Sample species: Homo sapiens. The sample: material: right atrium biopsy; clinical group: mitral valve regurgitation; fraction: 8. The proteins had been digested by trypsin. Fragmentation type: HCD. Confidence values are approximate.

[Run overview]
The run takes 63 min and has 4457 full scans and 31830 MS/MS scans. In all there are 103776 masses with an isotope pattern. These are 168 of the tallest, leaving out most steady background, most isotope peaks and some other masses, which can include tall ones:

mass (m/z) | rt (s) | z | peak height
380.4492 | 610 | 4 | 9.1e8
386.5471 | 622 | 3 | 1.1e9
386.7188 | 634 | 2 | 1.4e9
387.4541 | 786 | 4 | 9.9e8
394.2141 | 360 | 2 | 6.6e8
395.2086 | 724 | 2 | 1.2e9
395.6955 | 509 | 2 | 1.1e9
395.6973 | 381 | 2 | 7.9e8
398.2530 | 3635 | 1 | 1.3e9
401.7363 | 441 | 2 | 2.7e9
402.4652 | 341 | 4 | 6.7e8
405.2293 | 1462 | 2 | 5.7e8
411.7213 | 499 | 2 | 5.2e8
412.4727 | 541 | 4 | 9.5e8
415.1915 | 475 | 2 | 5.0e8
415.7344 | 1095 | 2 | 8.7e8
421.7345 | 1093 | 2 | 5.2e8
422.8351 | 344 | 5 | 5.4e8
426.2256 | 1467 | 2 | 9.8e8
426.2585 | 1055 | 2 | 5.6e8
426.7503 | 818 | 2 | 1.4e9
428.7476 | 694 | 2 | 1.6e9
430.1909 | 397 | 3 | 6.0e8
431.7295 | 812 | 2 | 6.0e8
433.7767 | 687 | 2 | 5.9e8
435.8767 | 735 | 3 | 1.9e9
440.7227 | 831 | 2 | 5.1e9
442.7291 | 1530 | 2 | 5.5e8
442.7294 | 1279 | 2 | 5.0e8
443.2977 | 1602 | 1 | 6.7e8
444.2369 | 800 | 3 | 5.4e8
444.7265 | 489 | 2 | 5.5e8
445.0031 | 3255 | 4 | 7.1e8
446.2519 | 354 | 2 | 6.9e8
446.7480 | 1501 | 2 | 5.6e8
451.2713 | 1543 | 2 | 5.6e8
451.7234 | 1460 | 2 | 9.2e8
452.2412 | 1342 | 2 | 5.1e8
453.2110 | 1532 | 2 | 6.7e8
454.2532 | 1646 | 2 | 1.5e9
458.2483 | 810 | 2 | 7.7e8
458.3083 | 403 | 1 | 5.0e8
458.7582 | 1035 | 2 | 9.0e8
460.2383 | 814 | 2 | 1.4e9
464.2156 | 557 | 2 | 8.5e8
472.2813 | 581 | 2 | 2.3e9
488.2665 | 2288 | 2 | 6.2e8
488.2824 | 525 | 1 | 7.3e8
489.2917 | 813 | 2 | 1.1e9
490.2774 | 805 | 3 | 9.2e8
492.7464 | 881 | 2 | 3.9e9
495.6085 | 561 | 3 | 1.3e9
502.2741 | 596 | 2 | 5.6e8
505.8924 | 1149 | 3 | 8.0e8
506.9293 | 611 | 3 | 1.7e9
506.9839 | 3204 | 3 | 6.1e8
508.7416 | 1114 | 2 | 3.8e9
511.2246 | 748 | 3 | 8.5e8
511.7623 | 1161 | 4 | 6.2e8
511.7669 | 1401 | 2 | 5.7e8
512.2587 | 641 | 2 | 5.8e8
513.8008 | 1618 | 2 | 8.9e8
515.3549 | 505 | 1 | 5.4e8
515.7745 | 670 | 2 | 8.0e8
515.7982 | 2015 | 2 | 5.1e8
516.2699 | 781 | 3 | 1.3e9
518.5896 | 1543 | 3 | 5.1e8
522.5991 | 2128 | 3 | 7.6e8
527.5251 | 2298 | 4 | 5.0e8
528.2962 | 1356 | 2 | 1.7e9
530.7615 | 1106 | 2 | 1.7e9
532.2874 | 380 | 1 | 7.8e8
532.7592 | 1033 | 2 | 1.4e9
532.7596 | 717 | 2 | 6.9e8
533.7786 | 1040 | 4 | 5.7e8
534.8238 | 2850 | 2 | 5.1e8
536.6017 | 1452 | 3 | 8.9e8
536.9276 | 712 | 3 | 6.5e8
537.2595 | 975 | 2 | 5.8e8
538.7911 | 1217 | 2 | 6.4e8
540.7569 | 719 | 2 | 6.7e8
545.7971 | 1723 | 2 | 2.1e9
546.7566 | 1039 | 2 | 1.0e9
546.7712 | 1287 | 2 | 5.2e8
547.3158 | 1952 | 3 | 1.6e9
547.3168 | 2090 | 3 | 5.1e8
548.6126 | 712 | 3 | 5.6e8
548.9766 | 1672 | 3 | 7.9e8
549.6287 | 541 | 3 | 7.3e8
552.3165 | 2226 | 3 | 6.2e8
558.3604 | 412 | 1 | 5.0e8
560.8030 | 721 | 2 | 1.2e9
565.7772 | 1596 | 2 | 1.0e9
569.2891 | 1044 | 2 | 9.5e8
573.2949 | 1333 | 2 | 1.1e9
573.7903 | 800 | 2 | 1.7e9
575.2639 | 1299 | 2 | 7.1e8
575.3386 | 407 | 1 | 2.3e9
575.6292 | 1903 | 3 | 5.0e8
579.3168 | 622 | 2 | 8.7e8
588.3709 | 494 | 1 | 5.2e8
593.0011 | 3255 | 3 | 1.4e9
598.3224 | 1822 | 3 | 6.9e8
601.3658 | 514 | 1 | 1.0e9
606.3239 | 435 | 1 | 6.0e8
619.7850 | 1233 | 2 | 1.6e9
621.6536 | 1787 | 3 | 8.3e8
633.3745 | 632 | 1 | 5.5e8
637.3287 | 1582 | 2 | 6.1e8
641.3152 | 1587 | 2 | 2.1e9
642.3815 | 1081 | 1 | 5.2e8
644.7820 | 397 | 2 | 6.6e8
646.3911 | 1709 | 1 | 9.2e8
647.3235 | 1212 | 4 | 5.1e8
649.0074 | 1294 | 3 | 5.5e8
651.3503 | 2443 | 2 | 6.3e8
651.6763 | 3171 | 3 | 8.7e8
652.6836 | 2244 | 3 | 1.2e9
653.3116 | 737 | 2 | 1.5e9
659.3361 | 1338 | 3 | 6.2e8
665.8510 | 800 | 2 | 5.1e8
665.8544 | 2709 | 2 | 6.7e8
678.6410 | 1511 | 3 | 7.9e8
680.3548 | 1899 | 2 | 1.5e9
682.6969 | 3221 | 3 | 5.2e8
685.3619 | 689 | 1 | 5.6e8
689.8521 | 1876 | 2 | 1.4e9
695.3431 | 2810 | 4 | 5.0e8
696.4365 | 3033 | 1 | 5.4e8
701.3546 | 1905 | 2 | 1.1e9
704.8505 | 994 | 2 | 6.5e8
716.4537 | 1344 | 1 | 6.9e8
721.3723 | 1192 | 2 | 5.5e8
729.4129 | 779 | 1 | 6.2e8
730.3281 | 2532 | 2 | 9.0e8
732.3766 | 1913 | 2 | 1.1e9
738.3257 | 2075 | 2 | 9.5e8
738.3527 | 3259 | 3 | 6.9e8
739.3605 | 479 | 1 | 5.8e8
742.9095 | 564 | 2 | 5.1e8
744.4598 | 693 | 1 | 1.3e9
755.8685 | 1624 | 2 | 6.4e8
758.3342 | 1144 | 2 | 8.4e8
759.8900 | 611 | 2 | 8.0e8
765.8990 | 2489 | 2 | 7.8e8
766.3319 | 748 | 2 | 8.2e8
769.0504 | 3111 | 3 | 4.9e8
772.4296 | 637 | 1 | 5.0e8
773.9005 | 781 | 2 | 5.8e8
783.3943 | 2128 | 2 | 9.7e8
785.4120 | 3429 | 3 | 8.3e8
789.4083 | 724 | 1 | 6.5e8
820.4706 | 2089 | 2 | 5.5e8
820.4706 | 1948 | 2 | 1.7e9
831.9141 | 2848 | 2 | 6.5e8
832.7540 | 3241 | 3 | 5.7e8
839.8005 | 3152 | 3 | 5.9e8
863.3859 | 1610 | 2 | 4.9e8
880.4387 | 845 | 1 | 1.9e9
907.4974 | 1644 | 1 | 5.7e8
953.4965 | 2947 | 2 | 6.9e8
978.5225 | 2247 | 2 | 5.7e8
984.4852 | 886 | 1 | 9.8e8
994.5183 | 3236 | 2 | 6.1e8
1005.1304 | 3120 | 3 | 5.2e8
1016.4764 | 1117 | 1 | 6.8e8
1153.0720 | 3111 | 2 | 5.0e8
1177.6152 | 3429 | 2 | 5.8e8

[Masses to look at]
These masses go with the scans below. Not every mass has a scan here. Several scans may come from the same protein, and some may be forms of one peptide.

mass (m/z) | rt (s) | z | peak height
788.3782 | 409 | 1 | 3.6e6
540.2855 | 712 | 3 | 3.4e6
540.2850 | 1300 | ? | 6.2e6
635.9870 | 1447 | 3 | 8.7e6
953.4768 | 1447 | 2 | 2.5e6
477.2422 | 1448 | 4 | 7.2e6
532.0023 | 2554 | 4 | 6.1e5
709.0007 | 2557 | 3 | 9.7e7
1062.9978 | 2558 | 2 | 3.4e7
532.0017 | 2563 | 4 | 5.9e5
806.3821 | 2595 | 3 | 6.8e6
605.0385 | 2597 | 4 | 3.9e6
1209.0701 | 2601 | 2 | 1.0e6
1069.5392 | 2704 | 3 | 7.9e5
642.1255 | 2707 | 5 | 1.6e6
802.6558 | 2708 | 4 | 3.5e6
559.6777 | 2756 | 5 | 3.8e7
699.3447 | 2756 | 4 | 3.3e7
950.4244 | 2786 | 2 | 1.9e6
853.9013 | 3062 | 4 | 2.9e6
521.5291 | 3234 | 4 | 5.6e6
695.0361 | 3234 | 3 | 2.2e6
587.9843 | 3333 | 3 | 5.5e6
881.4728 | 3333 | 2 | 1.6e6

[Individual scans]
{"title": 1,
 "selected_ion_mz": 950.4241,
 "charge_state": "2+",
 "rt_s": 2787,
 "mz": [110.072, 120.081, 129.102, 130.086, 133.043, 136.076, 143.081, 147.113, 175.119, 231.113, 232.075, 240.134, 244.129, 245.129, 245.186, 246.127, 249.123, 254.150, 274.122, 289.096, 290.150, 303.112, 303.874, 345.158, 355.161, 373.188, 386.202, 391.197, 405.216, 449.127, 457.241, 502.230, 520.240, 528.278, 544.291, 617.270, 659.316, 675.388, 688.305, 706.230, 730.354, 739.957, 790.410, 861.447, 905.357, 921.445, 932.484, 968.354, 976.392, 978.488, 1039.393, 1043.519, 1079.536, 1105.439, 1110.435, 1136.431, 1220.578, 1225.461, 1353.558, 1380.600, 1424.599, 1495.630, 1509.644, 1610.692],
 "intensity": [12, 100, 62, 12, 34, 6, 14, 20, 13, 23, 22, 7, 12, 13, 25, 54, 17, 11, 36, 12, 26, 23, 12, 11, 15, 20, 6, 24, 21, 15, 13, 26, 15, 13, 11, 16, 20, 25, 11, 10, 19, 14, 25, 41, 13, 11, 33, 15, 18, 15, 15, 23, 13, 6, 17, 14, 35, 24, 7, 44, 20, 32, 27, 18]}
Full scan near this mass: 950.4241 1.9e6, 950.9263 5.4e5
Peak identities:
y2: 245.186
y3: 405.216
y6: 675.388
y7: 790.410
y8: 861.447
y9: 932.484
y11: 1220.578
y12: 1380.600
y13: 1509.644
y14: 1610.692
b2: 143.081
b3: 290.150
b4: 391.197
b5: 520.240
b8: 968.354
b9: 1039.393
b10: 1110.435
b11: 1225.461
b12: 1353.558
b13: 1424.599
b14: 1495.630
y10-17: 1043.519
b4-18: 373.188
b5-18: 502.230
int(FT-18): 231.113
int(AC(+57.02)): 232.075
int(DK): 244.129
int(C(+57.02)L-28): 246.127
int(FT): 249.123
int(C(+57.02)L): 274.122
int(C(+57.02)Q): 289.096
int(AAC(+57.02)): 303.112
int(AC(+57.02)L): 345.158
int(AADK): 386.202
int(C(+57.02)C(+57.02)Q): 449.127
imm F: 120.081
imm C(cam): 133.043
Best hit: AAFTEC(+57.02)C(+57.02)QAADKAAC(+57.02)LL
Estimated confidence: confident, 99%

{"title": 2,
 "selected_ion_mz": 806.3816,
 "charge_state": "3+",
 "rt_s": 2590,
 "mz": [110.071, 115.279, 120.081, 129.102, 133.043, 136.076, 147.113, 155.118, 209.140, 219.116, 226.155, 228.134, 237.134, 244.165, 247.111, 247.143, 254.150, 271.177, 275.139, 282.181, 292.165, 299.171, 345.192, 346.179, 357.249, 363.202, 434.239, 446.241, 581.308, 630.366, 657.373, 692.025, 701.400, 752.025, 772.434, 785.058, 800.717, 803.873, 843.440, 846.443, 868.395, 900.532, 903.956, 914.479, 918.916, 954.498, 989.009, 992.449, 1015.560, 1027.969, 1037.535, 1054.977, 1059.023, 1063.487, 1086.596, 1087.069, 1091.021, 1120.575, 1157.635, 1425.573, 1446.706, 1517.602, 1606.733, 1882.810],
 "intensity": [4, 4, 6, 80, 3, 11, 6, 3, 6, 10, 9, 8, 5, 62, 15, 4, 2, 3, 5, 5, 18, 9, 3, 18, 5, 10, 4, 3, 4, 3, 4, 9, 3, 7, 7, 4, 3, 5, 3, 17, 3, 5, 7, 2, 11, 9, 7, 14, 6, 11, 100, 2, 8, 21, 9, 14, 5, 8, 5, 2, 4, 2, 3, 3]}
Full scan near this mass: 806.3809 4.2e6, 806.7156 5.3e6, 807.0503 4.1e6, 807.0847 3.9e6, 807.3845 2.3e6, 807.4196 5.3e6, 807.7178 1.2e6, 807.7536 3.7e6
Peak identities:
y1: 147.113
y2: 244.165
y3: 357.249
y5: 630.366
y6: 701.400
y7: 772.434
y8: 900.532
y9: 1015.560
y10: 1086.596
y11: 1157.635
y13: 1446.706
y14: 1606.733
y14^2: 803.873
y15^2: 868.395
y16^2: 918.916
y17^2: 992.449
y18^2: 1027.969
y19^2: 1063.487
y20^3: 752.025
b2: 292.165
b3: 363.202
b4: 434.239
b5: 581.308
b13: 1517.602
y1-18: 129.102
y2-18: 226.155
y19-17^2: 1054.977
b2-17: 275.139
b3-18: 345.192
b3-17: 346.179
int(KAA): 271.177
imm F: 120.081
imm C(cam): 133.043
imm Y: 136.076
Best hit: YKAAFTEC(+57.02)C(+57.02)Q(+0.98)AADKAAC(+57.02)LLPK
Estimated confidence: confident, 99%

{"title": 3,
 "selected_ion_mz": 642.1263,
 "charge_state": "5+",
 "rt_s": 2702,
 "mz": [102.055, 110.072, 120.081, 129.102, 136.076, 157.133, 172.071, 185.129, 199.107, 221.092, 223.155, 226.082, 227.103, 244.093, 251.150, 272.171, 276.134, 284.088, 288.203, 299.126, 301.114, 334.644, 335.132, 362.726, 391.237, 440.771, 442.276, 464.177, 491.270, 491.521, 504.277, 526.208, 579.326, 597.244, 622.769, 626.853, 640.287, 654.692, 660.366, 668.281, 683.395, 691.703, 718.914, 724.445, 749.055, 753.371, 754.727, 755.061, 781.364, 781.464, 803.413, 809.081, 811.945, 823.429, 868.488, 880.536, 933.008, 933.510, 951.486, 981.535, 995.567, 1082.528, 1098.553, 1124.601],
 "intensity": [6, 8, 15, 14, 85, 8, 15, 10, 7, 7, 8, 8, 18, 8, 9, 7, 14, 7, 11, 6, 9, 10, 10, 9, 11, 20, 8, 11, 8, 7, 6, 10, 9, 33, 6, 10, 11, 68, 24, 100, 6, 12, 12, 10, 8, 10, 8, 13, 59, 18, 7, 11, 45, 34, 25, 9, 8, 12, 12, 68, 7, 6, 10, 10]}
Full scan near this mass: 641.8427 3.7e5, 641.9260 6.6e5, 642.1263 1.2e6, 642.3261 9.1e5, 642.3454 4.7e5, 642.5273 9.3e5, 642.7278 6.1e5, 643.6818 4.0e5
Peak identities:
y2: 272.171
y4: 442.276
y7: 724.445
y7^2: 362.726
y8: 781.464
y8^2: 391.237
y9: 880.536
y9^2: 440.771
y10: 995.567
y11: 1124.601
y12^2: 626.853
y13^2: 683.395
y14^2: 718.914
y16^2: 811.945
y17^2: 868.488
y17^3: 579.326
y18^2: 933.008
y19^2: 981.535
y19^3: 654.692
y22^3: 754.727
y23^3: 809.081
b2: 251.150
b4: 526.208
b5: 597.244
b5^2: 299.126
b6: 668.281
b6^2: 334.644
b7: 781.364
b11^2: 622.769
a2: 223.155
a6: 640.287
a7: 753.371
int(AI-28): 157.133
int(GN): 172.071
int(AI): 185.129
int(EP-28): 199.107
int(YG): 221.092
int(NE-18): 226.082
int(EP): 227.103
int(NE): 244.093
int(GNE): 301.114
int(YGN): 335.132
int(YGNE): 464.177
imm E: 102.055
imm H: 110.072
imm Y: 136.076
y22^3+i: 755.061
y18^2+i: 933.510
Best hit: HIDC(+57.02)AAIYGNEPEIGEALKEDVGPGKAVPR selected as M+1
Estimated confidence: confident, 99%

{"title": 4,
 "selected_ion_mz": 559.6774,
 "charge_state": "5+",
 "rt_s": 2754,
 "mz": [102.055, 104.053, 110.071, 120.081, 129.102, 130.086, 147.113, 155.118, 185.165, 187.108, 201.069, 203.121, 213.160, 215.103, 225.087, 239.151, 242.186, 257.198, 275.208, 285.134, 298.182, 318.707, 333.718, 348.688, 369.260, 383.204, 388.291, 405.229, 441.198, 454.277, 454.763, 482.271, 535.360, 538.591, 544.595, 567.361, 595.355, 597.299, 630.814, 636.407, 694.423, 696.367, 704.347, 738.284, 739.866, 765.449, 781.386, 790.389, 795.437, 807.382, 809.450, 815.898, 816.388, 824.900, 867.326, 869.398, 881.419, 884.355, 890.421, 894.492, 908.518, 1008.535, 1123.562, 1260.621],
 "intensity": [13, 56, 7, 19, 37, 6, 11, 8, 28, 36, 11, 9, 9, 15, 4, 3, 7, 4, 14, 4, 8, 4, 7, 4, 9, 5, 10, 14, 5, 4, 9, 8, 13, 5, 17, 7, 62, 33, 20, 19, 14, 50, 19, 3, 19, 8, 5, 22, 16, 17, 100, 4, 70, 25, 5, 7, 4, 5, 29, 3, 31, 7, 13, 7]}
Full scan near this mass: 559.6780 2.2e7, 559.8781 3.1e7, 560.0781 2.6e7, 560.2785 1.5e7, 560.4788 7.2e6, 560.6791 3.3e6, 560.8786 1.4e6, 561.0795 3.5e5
Peak identities:
y1: 147.113
y2: 275.208
y3: 388.291
y4: 535.360
y5: 636.407
y5^2: 318.707
y6: 765.449
y7: 894.492
y8: 1008.535
y9: 1123.562
y10: 1260.621
y10^2: 630.814
y11^2: 704.347
y12^2: 739.866
y13^2: 790.389
b2: 213.160
b3: 369.260
b5: 595.355
b5^2: 298.182
b6: 694.423
b7: 809.450
b7^2: 405.229
b8: 908.518
b8^2: 454.763
y1-18: 129.102
y1-17: 130.086
y2-18: 257.198
y13-18^2: 781.386
a2: 185.165
a5: 567.361
int(VD-28): 187.108
int(VD): 215.103
int(LK): 242.186
int(FH): 285.134
int(RPE): 383.204
int(PEVD): 441.198
int(VRPE): 482.271
imm E: 102.055
imm M: 104.053
imm H: 110.071
imm F: 120.081
Best hit: LVRPEVDVM(+15.99)C(+57.02)TAFHDNEETFLKK
Estimated confidence: confident, 99%

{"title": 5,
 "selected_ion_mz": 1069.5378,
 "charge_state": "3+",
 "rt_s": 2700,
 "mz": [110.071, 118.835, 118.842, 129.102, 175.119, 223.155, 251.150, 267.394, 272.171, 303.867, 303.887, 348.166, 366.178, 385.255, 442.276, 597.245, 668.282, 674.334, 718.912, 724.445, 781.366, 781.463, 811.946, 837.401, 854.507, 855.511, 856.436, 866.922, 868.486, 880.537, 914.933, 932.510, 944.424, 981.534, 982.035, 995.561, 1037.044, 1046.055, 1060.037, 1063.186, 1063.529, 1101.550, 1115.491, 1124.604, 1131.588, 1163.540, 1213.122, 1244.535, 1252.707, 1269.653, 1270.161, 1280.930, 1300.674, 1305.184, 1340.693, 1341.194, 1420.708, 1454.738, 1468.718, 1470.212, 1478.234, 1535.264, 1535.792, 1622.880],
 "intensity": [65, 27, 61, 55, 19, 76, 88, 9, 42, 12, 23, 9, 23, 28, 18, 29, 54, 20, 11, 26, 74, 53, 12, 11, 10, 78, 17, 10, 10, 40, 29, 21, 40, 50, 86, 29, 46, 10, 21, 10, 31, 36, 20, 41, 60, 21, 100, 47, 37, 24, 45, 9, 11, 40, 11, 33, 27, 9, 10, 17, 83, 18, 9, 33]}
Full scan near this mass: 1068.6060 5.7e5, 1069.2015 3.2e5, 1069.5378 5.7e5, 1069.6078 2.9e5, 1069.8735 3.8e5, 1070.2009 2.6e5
Peak identities:
y1: 175.119
y2: 272.171
y4: 442.276
y7: 724.445
y8: 781.463
y9: 880.537
y10: 995.561
y11: 1124.604
y12: 1252.707
y14^2: 718.912
y16: 1622.880
y16^2: 811.946
y17^2: 868.486
y19^2: 981.534
y20^2: 1046.055
y22^2: 1131.588
y23^2: 1213.122
y24^2: 1269.653
y25^2: 1305.184
y26^2: 1340.693
y27^2: 1420.708
y28^2: 1478.234
b2: 251.150
b3: 366.178
b5: 597.245
b6: 668.282
b7: 781.366
b8: 944.424
b10: 1115.491
b11: 1244.535
b21^2: 1163.540
y20-18^2: 1037.044
b3-18: 348.166
a2: 223.155
prec-18^3: 1063.186
prec-17^3: 1063.529
imm H: 110.071
y19^2+i: 982.035
y24^2+i: 1270.161
y26^2+i: 1341.194
Best hit: HIDC(+57.02)AAIYGNEPEIGEALKEDVGPGKAVPR selected as M+1
Estimated confidence: confident, 99%

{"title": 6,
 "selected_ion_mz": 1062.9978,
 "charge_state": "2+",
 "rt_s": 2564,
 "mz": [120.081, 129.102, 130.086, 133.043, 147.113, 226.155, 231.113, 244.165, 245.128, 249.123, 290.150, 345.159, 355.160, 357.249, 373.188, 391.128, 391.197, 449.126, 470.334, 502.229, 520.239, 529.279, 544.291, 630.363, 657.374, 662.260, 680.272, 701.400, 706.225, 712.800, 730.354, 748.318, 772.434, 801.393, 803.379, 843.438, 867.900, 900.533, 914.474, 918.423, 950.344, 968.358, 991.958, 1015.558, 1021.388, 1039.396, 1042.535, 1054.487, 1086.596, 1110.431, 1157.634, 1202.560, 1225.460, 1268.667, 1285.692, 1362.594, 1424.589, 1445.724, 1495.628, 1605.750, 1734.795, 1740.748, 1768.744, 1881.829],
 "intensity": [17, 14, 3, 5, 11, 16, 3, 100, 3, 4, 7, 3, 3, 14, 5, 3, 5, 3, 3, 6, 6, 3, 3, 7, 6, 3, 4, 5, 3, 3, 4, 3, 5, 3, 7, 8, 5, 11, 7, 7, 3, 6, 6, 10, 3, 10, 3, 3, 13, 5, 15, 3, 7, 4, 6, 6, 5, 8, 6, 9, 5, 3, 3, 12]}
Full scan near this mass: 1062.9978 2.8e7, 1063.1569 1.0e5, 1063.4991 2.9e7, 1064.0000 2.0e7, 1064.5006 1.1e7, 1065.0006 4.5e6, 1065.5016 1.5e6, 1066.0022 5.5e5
Relative to scan 1, the neutral mass is about 225.15 Da heavier. The peaks in common include that scan's b4, b5, b8, b9, b10, b11, b13 and b14. Shifted by that mass: that scan's y2 to 470.334 (y4 here), y3 to 630.363 (y5 here), y6 to 900.533 (y8 here), y7 to 1015.558 (y9 here), y8 to 1086.596 (y10 here).
Peak identities:
y1: 147.113
y2: 244.165
y3: 357.249
y4: 470.334
y5: 630.363
y6: 701.400
y7: 772.434
y8: 900.533
y9: 1015.558
y10: 1086.596
y11: 1157.634
y12: 1285.692
y13: 1445.724
y14: 1605.750
y14^2: 803.379
y15: 1734.795
y15^2: 867.900
y16^2: 918.423
y17^2: 991.958
b3: 290.150
b4: 391.197
b5: 520.239
b6: 680.272
b8: 968.358
b9: 1039.396
b10: 1110.431
b11: 1225.460
b13: 1424.589
b13^2: 712.800
b14: 1495.628
b14^2: 748.318
b16: 1768.744
b17: 1881.829
y1-18: 129.102
y1-17: 130.086
y2-18: 226.155
y12-17: 1268.667
b4-18: 373.188
b5-18: 502.229
b6-18: 662.260
b8-18: 950.344
b9-18: 1021.388
a16: 1740.748
prec-17^2: 1054.487
int(FT-18): 231.113
int(FT): 249.123
int(AC(+57.02)L): 345.159
int(TEC(+57.02)): 391.128
int(C(+57.02)C(+57.02)Q): 449.126
imm F: 120.081
imm C(cam): 133.043
Best hit: AAFTEC(+57.02)C(+57.02)QAADKAAC(+57.02)LLPK
Estimated confidence: confident, 99%

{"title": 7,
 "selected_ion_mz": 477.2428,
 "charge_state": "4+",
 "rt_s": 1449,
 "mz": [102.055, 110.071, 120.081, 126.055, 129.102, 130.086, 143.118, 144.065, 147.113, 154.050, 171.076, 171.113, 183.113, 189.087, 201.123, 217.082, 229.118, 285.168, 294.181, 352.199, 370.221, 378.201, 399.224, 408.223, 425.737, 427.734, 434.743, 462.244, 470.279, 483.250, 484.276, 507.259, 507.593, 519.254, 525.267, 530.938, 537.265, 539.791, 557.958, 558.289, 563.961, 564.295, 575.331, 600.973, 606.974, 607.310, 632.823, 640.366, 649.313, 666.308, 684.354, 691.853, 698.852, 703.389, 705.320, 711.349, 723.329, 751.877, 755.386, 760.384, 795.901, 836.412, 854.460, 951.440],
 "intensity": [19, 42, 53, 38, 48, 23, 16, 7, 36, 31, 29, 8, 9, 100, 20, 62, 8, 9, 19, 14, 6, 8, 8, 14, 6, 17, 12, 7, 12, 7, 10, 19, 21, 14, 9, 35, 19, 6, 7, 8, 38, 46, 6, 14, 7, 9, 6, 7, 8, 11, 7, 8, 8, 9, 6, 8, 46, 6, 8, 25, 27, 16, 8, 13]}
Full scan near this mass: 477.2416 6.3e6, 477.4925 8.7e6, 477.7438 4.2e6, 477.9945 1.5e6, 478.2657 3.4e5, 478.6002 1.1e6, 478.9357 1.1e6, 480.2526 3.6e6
Peak identities:
y1: 147.113
y2: 294.181
y3: 408.223
y4: 537.265
y5: 666.308
y6: 723.329
y7: 836.412
y8: 951.440
y11^2: 691.853
y12^2: 760.384
y12^3: 507.259
y13^2: 795.901
y13^3: 530.938
y14^3: 563.961
y15^3: 606.974
b2: 217.082
y1-18: 129.102
y1-17: 130.086
y4-18: 519.254
y6-18: 705.320
y12-17^2: 751.877
a2: 189.087
int(VA-28): 143.118
int(VA): 171.113
int(EV-28): 201.123
int(EV): 229.118
imm E: 102.055
imm H: 110.071
imm F: 120.081
y12^3+i: 507.593
y14^3+i: 564.295
y15^3+i: 607.310
Best hit: SEVAHRFKDLGEENFK
Estimated confidence: confident, 99%

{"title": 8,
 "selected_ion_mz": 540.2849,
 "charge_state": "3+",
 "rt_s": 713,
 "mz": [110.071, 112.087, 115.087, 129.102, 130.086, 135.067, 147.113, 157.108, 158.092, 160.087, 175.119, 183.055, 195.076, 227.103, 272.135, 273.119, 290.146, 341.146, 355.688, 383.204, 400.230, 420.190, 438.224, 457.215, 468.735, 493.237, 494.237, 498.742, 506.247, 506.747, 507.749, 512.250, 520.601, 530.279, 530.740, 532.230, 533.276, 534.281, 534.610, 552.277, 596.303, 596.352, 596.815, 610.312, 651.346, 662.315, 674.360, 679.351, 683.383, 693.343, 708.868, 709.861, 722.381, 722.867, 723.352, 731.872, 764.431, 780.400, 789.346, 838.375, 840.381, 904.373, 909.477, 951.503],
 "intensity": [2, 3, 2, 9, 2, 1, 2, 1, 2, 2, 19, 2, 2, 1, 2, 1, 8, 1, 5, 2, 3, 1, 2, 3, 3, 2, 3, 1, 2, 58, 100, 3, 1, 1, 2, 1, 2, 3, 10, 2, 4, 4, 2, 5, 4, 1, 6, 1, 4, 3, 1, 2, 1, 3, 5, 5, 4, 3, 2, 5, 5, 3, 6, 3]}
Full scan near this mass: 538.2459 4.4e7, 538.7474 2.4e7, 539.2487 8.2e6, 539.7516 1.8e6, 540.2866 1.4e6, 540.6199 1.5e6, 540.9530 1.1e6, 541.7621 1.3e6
Peak identities:
y1: 175.119
y4: 400.230
y6: 596.352
y7: 683.383
y9: 909.477
y14^2: 674.360
y15^2: 731.872
b2: 272.135
b5: 457.215
b7^2: 355.688
b9^2: 468.735
b10^2: 512.250
b12^2: 610.312
b15^2: 722.867
y1-18: 157.108
y1-17: 158.092
y4-17: 383.204
y15-17^2: 723.352
b7-17: 693.343
prec-18^3: 534.281
prec-17^3: 534.610
imm R-17: 112.087
Best hit: RDAGGPRPESPVPAGR
Estimated confidence: confident, 99%

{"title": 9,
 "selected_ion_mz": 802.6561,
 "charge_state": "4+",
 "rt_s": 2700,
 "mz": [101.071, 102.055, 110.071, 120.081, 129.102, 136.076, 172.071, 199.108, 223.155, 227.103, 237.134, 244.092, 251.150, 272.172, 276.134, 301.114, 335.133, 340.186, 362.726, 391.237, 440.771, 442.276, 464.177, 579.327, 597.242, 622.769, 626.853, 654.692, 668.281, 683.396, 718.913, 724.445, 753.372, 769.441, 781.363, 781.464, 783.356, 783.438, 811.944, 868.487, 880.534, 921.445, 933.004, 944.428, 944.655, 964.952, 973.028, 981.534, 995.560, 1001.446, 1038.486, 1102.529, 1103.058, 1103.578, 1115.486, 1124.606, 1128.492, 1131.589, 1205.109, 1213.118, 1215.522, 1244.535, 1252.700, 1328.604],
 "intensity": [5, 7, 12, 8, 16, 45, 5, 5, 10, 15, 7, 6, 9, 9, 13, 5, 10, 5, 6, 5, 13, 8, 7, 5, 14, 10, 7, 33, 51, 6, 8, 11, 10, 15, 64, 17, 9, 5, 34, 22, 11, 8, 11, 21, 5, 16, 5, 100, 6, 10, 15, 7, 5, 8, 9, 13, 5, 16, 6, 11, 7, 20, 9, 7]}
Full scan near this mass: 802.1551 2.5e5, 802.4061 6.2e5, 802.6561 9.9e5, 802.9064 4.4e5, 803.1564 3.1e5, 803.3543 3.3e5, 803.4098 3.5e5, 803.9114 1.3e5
Peak identities:
y2: 272.172
y4: 442.276
y7: 724.445
y7^2: 362.726
y8: 781.464
y8^2: 391.237
y9: 880.534
y9^2: 440.771
y10: 995.560
y11: 1124.606
y12: 1252.700
y12^2: 626.853
y13^2: 683.396
y14^2: 718.913
y15^2: 783.438
y16^2: 811.944
y17^2: 868.487
y17^3: 579.327
y18^2: 933.004
y19^2: 981.534
y19^3: 654.692
y22^2: 1131.589
y23^2: 1213.118
b2: 251.150
b5: 597.242
b6: 668.281
b7: 781.363
b8: 944.428
b9: 1001.446
b10: 1115.486
b11: 1244.535
b11^2: 622.769
y19-17^2: 973.028
b14-18^2: 783.356
a2: 223.155
a7: 753.372
int(GN): 172.071
int(EP-28): 199.108
int(EP): 227.103
int(NE): 244.092
int(GNE): 301.114
int(YGN): 335.133
int(PEI): 340.186
int(YGNE): 464.177
imm E: 102.055
imm H: 110.071
imm Y: 136.076
Best hit: HIDC(+57.02)AAIYGNEPEIGEALKEDVGPGKAVPR selected as M+2
Estimated confidence: confident, 99%

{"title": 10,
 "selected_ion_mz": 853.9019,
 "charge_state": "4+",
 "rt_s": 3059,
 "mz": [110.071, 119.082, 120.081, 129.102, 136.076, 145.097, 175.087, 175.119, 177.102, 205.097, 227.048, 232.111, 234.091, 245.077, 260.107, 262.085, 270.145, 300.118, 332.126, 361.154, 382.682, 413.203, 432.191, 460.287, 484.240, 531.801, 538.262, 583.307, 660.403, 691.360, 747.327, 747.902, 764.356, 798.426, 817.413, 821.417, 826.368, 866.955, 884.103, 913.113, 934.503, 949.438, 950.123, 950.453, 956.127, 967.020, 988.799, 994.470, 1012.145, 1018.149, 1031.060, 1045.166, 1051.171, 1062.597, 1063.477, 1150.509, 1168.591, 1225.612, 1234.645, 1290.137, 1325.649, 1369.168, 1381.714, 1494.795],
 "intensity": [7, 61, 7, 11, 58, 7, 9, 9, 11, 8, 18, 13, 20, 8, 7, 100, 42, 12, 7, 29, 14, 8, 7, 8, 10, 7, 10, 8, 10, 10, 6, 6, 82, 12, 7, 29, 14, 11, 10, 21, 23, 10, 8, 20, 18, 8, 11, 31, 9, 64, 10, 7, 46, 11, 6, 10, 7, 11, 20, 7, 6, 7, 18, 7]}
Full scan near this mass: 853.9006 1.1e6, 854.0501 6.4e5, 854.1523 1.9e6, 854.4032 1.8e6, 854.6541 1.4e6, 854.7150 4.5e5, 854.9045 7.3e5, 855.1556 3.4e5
Peak identities: none made
Best hit: unidentified

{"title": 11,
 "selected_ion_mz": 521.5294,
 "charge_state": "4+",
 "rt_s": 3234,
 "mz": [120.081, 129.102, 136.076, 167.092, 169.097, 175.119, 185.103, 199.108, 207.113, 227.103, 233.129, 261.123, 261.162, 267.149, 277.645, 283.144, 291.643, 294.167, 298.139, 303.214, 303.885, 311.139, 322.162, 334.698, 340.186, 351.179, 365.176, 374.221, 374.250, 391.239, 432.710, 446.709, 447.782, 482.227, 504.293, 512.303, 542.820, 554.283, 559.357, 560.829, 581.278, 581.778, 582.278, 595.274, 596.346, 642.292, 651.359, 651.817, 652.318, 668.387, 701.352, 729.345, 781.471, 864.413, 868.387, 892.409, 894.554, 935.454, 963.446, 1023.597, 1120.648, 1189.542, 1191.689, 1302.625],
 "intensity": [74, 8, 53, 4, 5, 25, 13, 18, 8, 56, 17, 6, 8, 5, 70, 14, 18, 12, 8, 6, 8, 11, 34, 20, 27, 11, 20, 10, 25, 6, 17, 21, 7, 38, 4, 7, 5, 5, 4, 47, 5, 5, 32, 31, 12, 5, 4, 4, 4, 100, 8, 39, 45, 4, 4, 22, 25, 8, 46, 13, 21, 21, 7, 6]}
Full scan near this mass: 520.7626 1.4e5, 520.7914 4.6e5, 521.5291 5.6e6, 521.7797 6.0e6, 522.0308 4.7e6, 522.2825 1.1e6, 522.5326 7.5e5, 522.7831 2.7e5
Peak identities:
y1: 175.119
y2: 303.214
y3: 374.250
y4^2: 261.162
y5: 668.387
y5^2: 334.698
y6: 781.471
y6^2: 391.239
y7: 894.554
y7^2: 447.782
y8: 1023.597
y8^2: 512.303
y9: 1120.648
y9^2: 560.829
y9^3: 374.221
y10: 1191.689
y10^2: 596.346
b1: 185.103
b2: 322.162
b4: 582.278
b4^2: 291.643
b5: 729.345
b5^2: 365.176
b6: 892.409
b6^2: 446.709
b6^3: 298.139
b7: 963.446
b7^2: 482.227
b9: 1189.542
b9^2: 595.274
b10: 1302.625
b10^2: 651.817
y4-17: 504.293
y5-17: 651.359
a2: 294.167
a4: 554.283
a5: 701.352
a6: 864.413
a7: 935.454
int(AP): 169.097
int(PE-28): 199.108
int(PE): 227.103
int(PY-28): 233.129
int(PY): 261.123
int(YF-28): 283.144
int(YF): 311.139
int(PEL): 340.186
int(PYFYA): 642.292
imm F: 120.081
imm Y: 136.076
b10^2+i: 652.318
Best hit: (+27.99)-RHPYFYAPELLFFAKR
Estimated confidence: fairly confident, 85%

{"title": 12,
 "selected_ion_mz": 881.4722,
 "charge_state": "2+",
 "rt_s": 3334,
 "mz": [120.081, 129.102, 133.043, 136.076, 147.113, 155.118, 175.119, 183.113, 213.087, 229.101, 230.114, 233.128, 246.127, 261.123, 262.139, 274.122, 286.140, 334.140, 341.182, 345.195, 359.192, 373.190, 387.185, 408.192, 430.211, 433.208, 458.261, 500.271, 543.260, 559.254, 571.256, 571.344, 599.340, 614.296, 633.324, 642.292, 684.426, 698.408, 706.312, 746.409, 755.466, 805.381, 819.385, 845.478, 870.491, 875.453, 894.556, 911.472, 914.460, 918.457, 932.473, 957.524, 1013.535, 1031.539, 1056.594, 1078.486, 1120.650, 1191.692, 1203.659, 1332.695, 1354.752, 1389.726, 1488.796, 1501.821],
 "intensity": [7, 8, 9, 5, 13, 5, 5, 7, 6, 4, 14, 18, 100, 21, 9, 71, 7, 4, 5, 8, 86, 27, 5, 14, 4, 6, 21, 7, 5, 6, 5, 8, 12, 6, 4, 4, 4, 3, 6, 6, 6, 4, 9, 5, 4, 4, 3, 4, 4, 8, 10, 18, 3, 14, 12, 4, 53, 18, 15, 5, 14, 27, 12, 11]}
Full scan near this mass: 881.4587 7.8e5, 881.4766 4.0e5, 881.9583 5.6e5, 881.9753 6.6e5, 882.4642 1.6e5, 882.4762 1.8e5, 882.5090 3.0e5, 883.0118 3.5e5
Against scan 11, this peptide measures about 321.16 Da lighter. Shared peaks include scan 11's y1, y7, y9 and y10. Moved by the same mass: scan 11's b4 to 261.123 (b2 here), b5 to 408.192 (b3 here), b6 to 571.256 (b4 here), b7 to 642.292 (b5 here).
Peak identities:
y1: 175.119
y7: 894.556
y9: 1120.650
y10: 1191.692
y11: 1354.752
y12: 1501.821
b2: 261.123
b3: 408.192
b4: 571.256
b5: 642.292
a2: 233.128
a4: 543.260
a5: 614.296
imm F: 120.081
imm Y: 136.076
Best hit: PYFYAPELLFFAKR
Estimated confidence: fairly confident, 90%

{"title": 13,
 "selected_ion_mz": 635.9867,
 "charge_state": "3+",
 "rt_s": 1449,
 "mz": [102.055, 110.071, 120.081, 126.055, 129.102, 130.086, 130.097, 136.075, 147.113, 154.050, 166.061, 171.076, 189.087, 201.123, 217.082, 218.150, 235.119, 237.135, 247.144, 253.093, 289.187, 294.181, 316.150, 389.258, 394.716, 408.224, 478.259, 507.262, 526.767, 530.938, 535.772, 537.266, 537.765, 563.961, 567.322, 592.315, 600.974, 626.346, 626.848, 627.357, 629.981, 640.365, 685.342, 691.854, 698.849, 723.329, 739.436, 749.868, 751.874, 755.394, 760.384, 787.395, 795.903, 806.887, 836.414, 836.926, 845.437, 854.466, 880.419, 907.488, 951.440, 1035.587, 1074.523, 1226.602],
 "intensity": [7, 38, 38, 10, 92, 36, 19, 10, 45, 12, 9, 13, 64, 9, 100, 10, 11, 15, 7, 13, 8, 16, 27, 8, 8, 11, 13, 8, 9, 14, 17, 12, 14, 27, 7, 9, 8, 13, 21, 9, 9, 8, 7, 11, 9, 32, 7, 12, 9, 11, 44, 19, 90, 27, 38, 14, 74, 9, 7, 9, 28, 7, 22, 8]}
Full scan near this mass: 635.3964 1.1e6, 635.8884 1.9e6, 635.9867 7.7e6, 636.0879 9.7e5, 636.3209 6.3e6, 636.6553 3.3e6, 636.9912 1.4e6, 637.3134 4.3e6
Same neutral mass as scan 7, at another charge and at about the same time. Shared peaks include scan 7's y6, y7, y8, y11^2, y12^2, y13^2, y13^3 and y14^3.
Peak identities:
y1: 147.113
y2: 294.181
y3: 408.224
y4: 537.266
y6: 723.329
y7: 836.414
y8: 951.440
y10: 1226.602
y11^2: 691.854
y12^2: 760.384
y13^2: 795.903
y13^3: 530.938
y14^2: 845.437
y14^3: 563.961
b2: 217.082
b3: 316.150
b8^2: 478.259
b9^2: 535.772
b10^2: 592.315
b12^2: 685.342
b13^2: 749.868
b14^2: 806.887
b15^2: 880.419
y1-18: 129.102
y1-17: 130.086
y12-17^2: 751.874
y13-17^2: 787.395
y14-17^2: 836.926
b9-18^2: 526.767
a2: 189.087
prec-18^3: 629.981
imm E: 102.055
imm H: 110.071
imm F: 120.081
Best hit: SEVAHRFKDLGEENFK
Estimated confidence: confident, 99%

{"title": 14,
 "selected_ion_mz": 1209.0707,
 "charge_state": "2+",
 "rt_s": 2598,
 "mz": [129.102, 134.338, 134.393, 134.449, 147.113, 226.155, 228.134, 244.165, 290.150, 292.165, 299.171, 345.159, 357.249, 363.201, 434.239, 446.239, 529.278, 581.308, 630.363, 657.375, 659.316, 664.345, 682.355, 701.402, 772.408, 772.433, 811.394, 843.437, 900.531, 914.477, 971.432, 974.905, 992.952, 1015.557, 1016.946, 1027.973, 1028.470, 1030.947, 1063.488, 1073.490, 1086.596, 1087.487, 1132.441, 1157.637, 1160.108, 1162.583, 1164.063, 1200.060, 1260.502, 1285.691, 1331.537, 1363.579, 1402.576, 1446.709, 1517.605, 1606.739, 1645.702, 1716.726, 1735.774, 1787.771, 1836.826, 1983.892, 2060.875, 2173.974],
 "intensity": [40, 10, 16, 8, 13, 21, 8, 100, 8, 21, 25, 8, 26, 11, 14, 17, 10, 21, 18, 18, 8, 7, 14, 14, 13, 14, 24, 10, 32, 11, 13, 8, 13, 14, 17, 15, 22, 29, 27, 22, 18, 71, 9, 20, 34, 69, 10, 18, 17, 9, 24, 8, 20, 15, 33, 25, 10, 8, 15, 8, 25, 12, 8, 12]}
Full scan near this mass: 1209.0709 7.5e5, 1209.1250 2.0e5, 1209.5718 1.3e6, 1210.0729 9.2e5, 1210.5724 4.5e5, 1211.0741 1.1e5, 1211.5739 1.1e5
Same neutral mass as scan 2, in a different charge state and at about the same time. Shared peaks include that scan's y8, y9, y10, y11, y13, y14, y18^2 and y19^2.
Peak identities:
y1: 147.113
y2: 244.165
y3: 357.249
y5: 630.363
y6: 701.402
y7: 772.433
y8: 900.531
y9: 1015.557
y10: 1086.596
y11: 1157.637
y13: 1446.709
y14: 1606.739
y15: 1735.774
y16: 1836.826
y17: 1983.892
y18^2: 1027.973
y19^2: 1063.488
b2: 292.165
b3: 363.201
b4: 434.239
b5: 581.308
b6: 682.355
b7: 811.394
b8: 971.432
b10: 1260.502
b11: 1331.537
b12: 1402.576
b13: 1517.605
b14: 1645.702
b15: 1716.726
b16: 1787.771
b18: 2060.875
b18^2: 1030.947
b19: 2173.974
b19^2: 1087.487
y1-18: 129.102
y2-18: 226.155
b6-18: 664.345
prec-18^2: 1200.060
int(AAF): 290.150
int(AC(+57.02)L): 345.159
y18^2+i: 1028.470
Best hit: YKAAFTEC(+57.02)C(+57.02)Q(+0.98)AADKAAC(+57.02)LLPK
Estimated confidence: confident, 99%

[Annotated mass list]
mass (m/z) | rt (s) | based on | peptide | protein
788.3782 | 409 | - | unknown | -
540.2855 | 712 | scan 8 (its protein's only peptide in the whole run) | RDAGGPRPESPVPAGR | PTDSS2 (rests on one peptide)
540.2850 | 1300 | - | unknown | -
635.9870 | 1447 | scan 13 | SEVAHRFKDLGEENFK | ALB
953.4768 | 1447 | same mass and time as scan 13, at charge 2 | SEVAHRFKDLGEENFK | ALB
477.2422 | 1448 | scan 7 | SEVAHRFKDLGEENFK | ALB
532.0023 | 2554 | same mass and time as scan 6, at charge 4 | AAFTEC(+57.02)C(+57.02)QAADKAAC(+57.02)LLPK | ALB
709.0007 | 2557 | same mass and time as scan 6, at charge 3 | AAFTEC(+57.02)C(+57.02)QAADKAAC(+57.02)LLPK | ALB
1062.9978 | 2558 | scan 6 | AAFTEC(+57.02)C(+57.02)QAADKAAC(+57.02)LLPK | ALB
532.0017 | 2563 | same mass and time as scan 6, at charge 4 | AAFTEC(+57.02)C(+57.02)QAADKAAC(+57.02)LLPK | ALB
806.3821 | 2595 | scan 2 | YKAAFTEC(+57.02)C(+57.02)Q(+0.98)AADKAAC(+57.02)LLPK | ALB
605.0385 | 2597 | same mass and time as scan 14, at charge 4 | YKAAFTEC(+57.02)C(+57.02)Q(+0.98)AADKAAC(+57.02)LLPK | ALB
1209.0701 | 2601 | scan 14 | YKAAFTEC(+57.02)C(+57.02)Q(+0.98)AADKAAC(+57.02)LLPK | ALB
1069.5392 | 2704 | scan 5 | HIDC(+57.02)AAIYGNEPEIGEALKEDVGPGKAVPR selected as M+1 | AKR1A1
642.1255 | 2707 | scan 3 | HIDC(+57.02)AAIYGNEPEIGEALKEDVGPGKAVPR selected as M+1 | AKR1A1
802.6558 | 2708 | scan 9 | HIDC(+57.02)AAIYGNEPEIGEALKEDVGPGKAVPR selected as M+2 | AKR1A1
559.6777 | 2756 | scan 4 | LVRPEVDVM(+15.99)C(+57.02)TAFHDNEETFLKK | ALB
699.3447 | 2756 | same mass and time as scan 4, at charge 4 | LVRPEVDVM(+15.99)C(+57.02)TAFHDNEETFLKK | ALB
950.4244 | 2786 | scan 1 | AAFTEC(+57.02)C(+57.02)QAADKAAC(+57.02)LL | ALB
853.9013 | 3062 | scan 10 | unknown | -
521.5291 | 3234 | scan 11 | (+27.99)-RHPYFYAPELLFFAKR | ALB
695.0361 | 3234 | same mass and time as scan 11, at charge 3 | (+27.99)-RHPYFYAPELLFFAKR | ALB
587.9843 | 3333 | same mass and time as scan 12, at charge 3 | PYFYAPELLFFAKR | ALB
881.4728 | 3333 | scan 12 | PYFYAPELLFFAKR | ALB

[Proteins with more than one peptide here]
- Scans 1, 2, 4, 6, 7, 11, 12, 13 and 14: 7 peptides of Albumin (ALB, P02768). These scans cover residues 29-44, 139-161 and 169-205 of its 609 residues.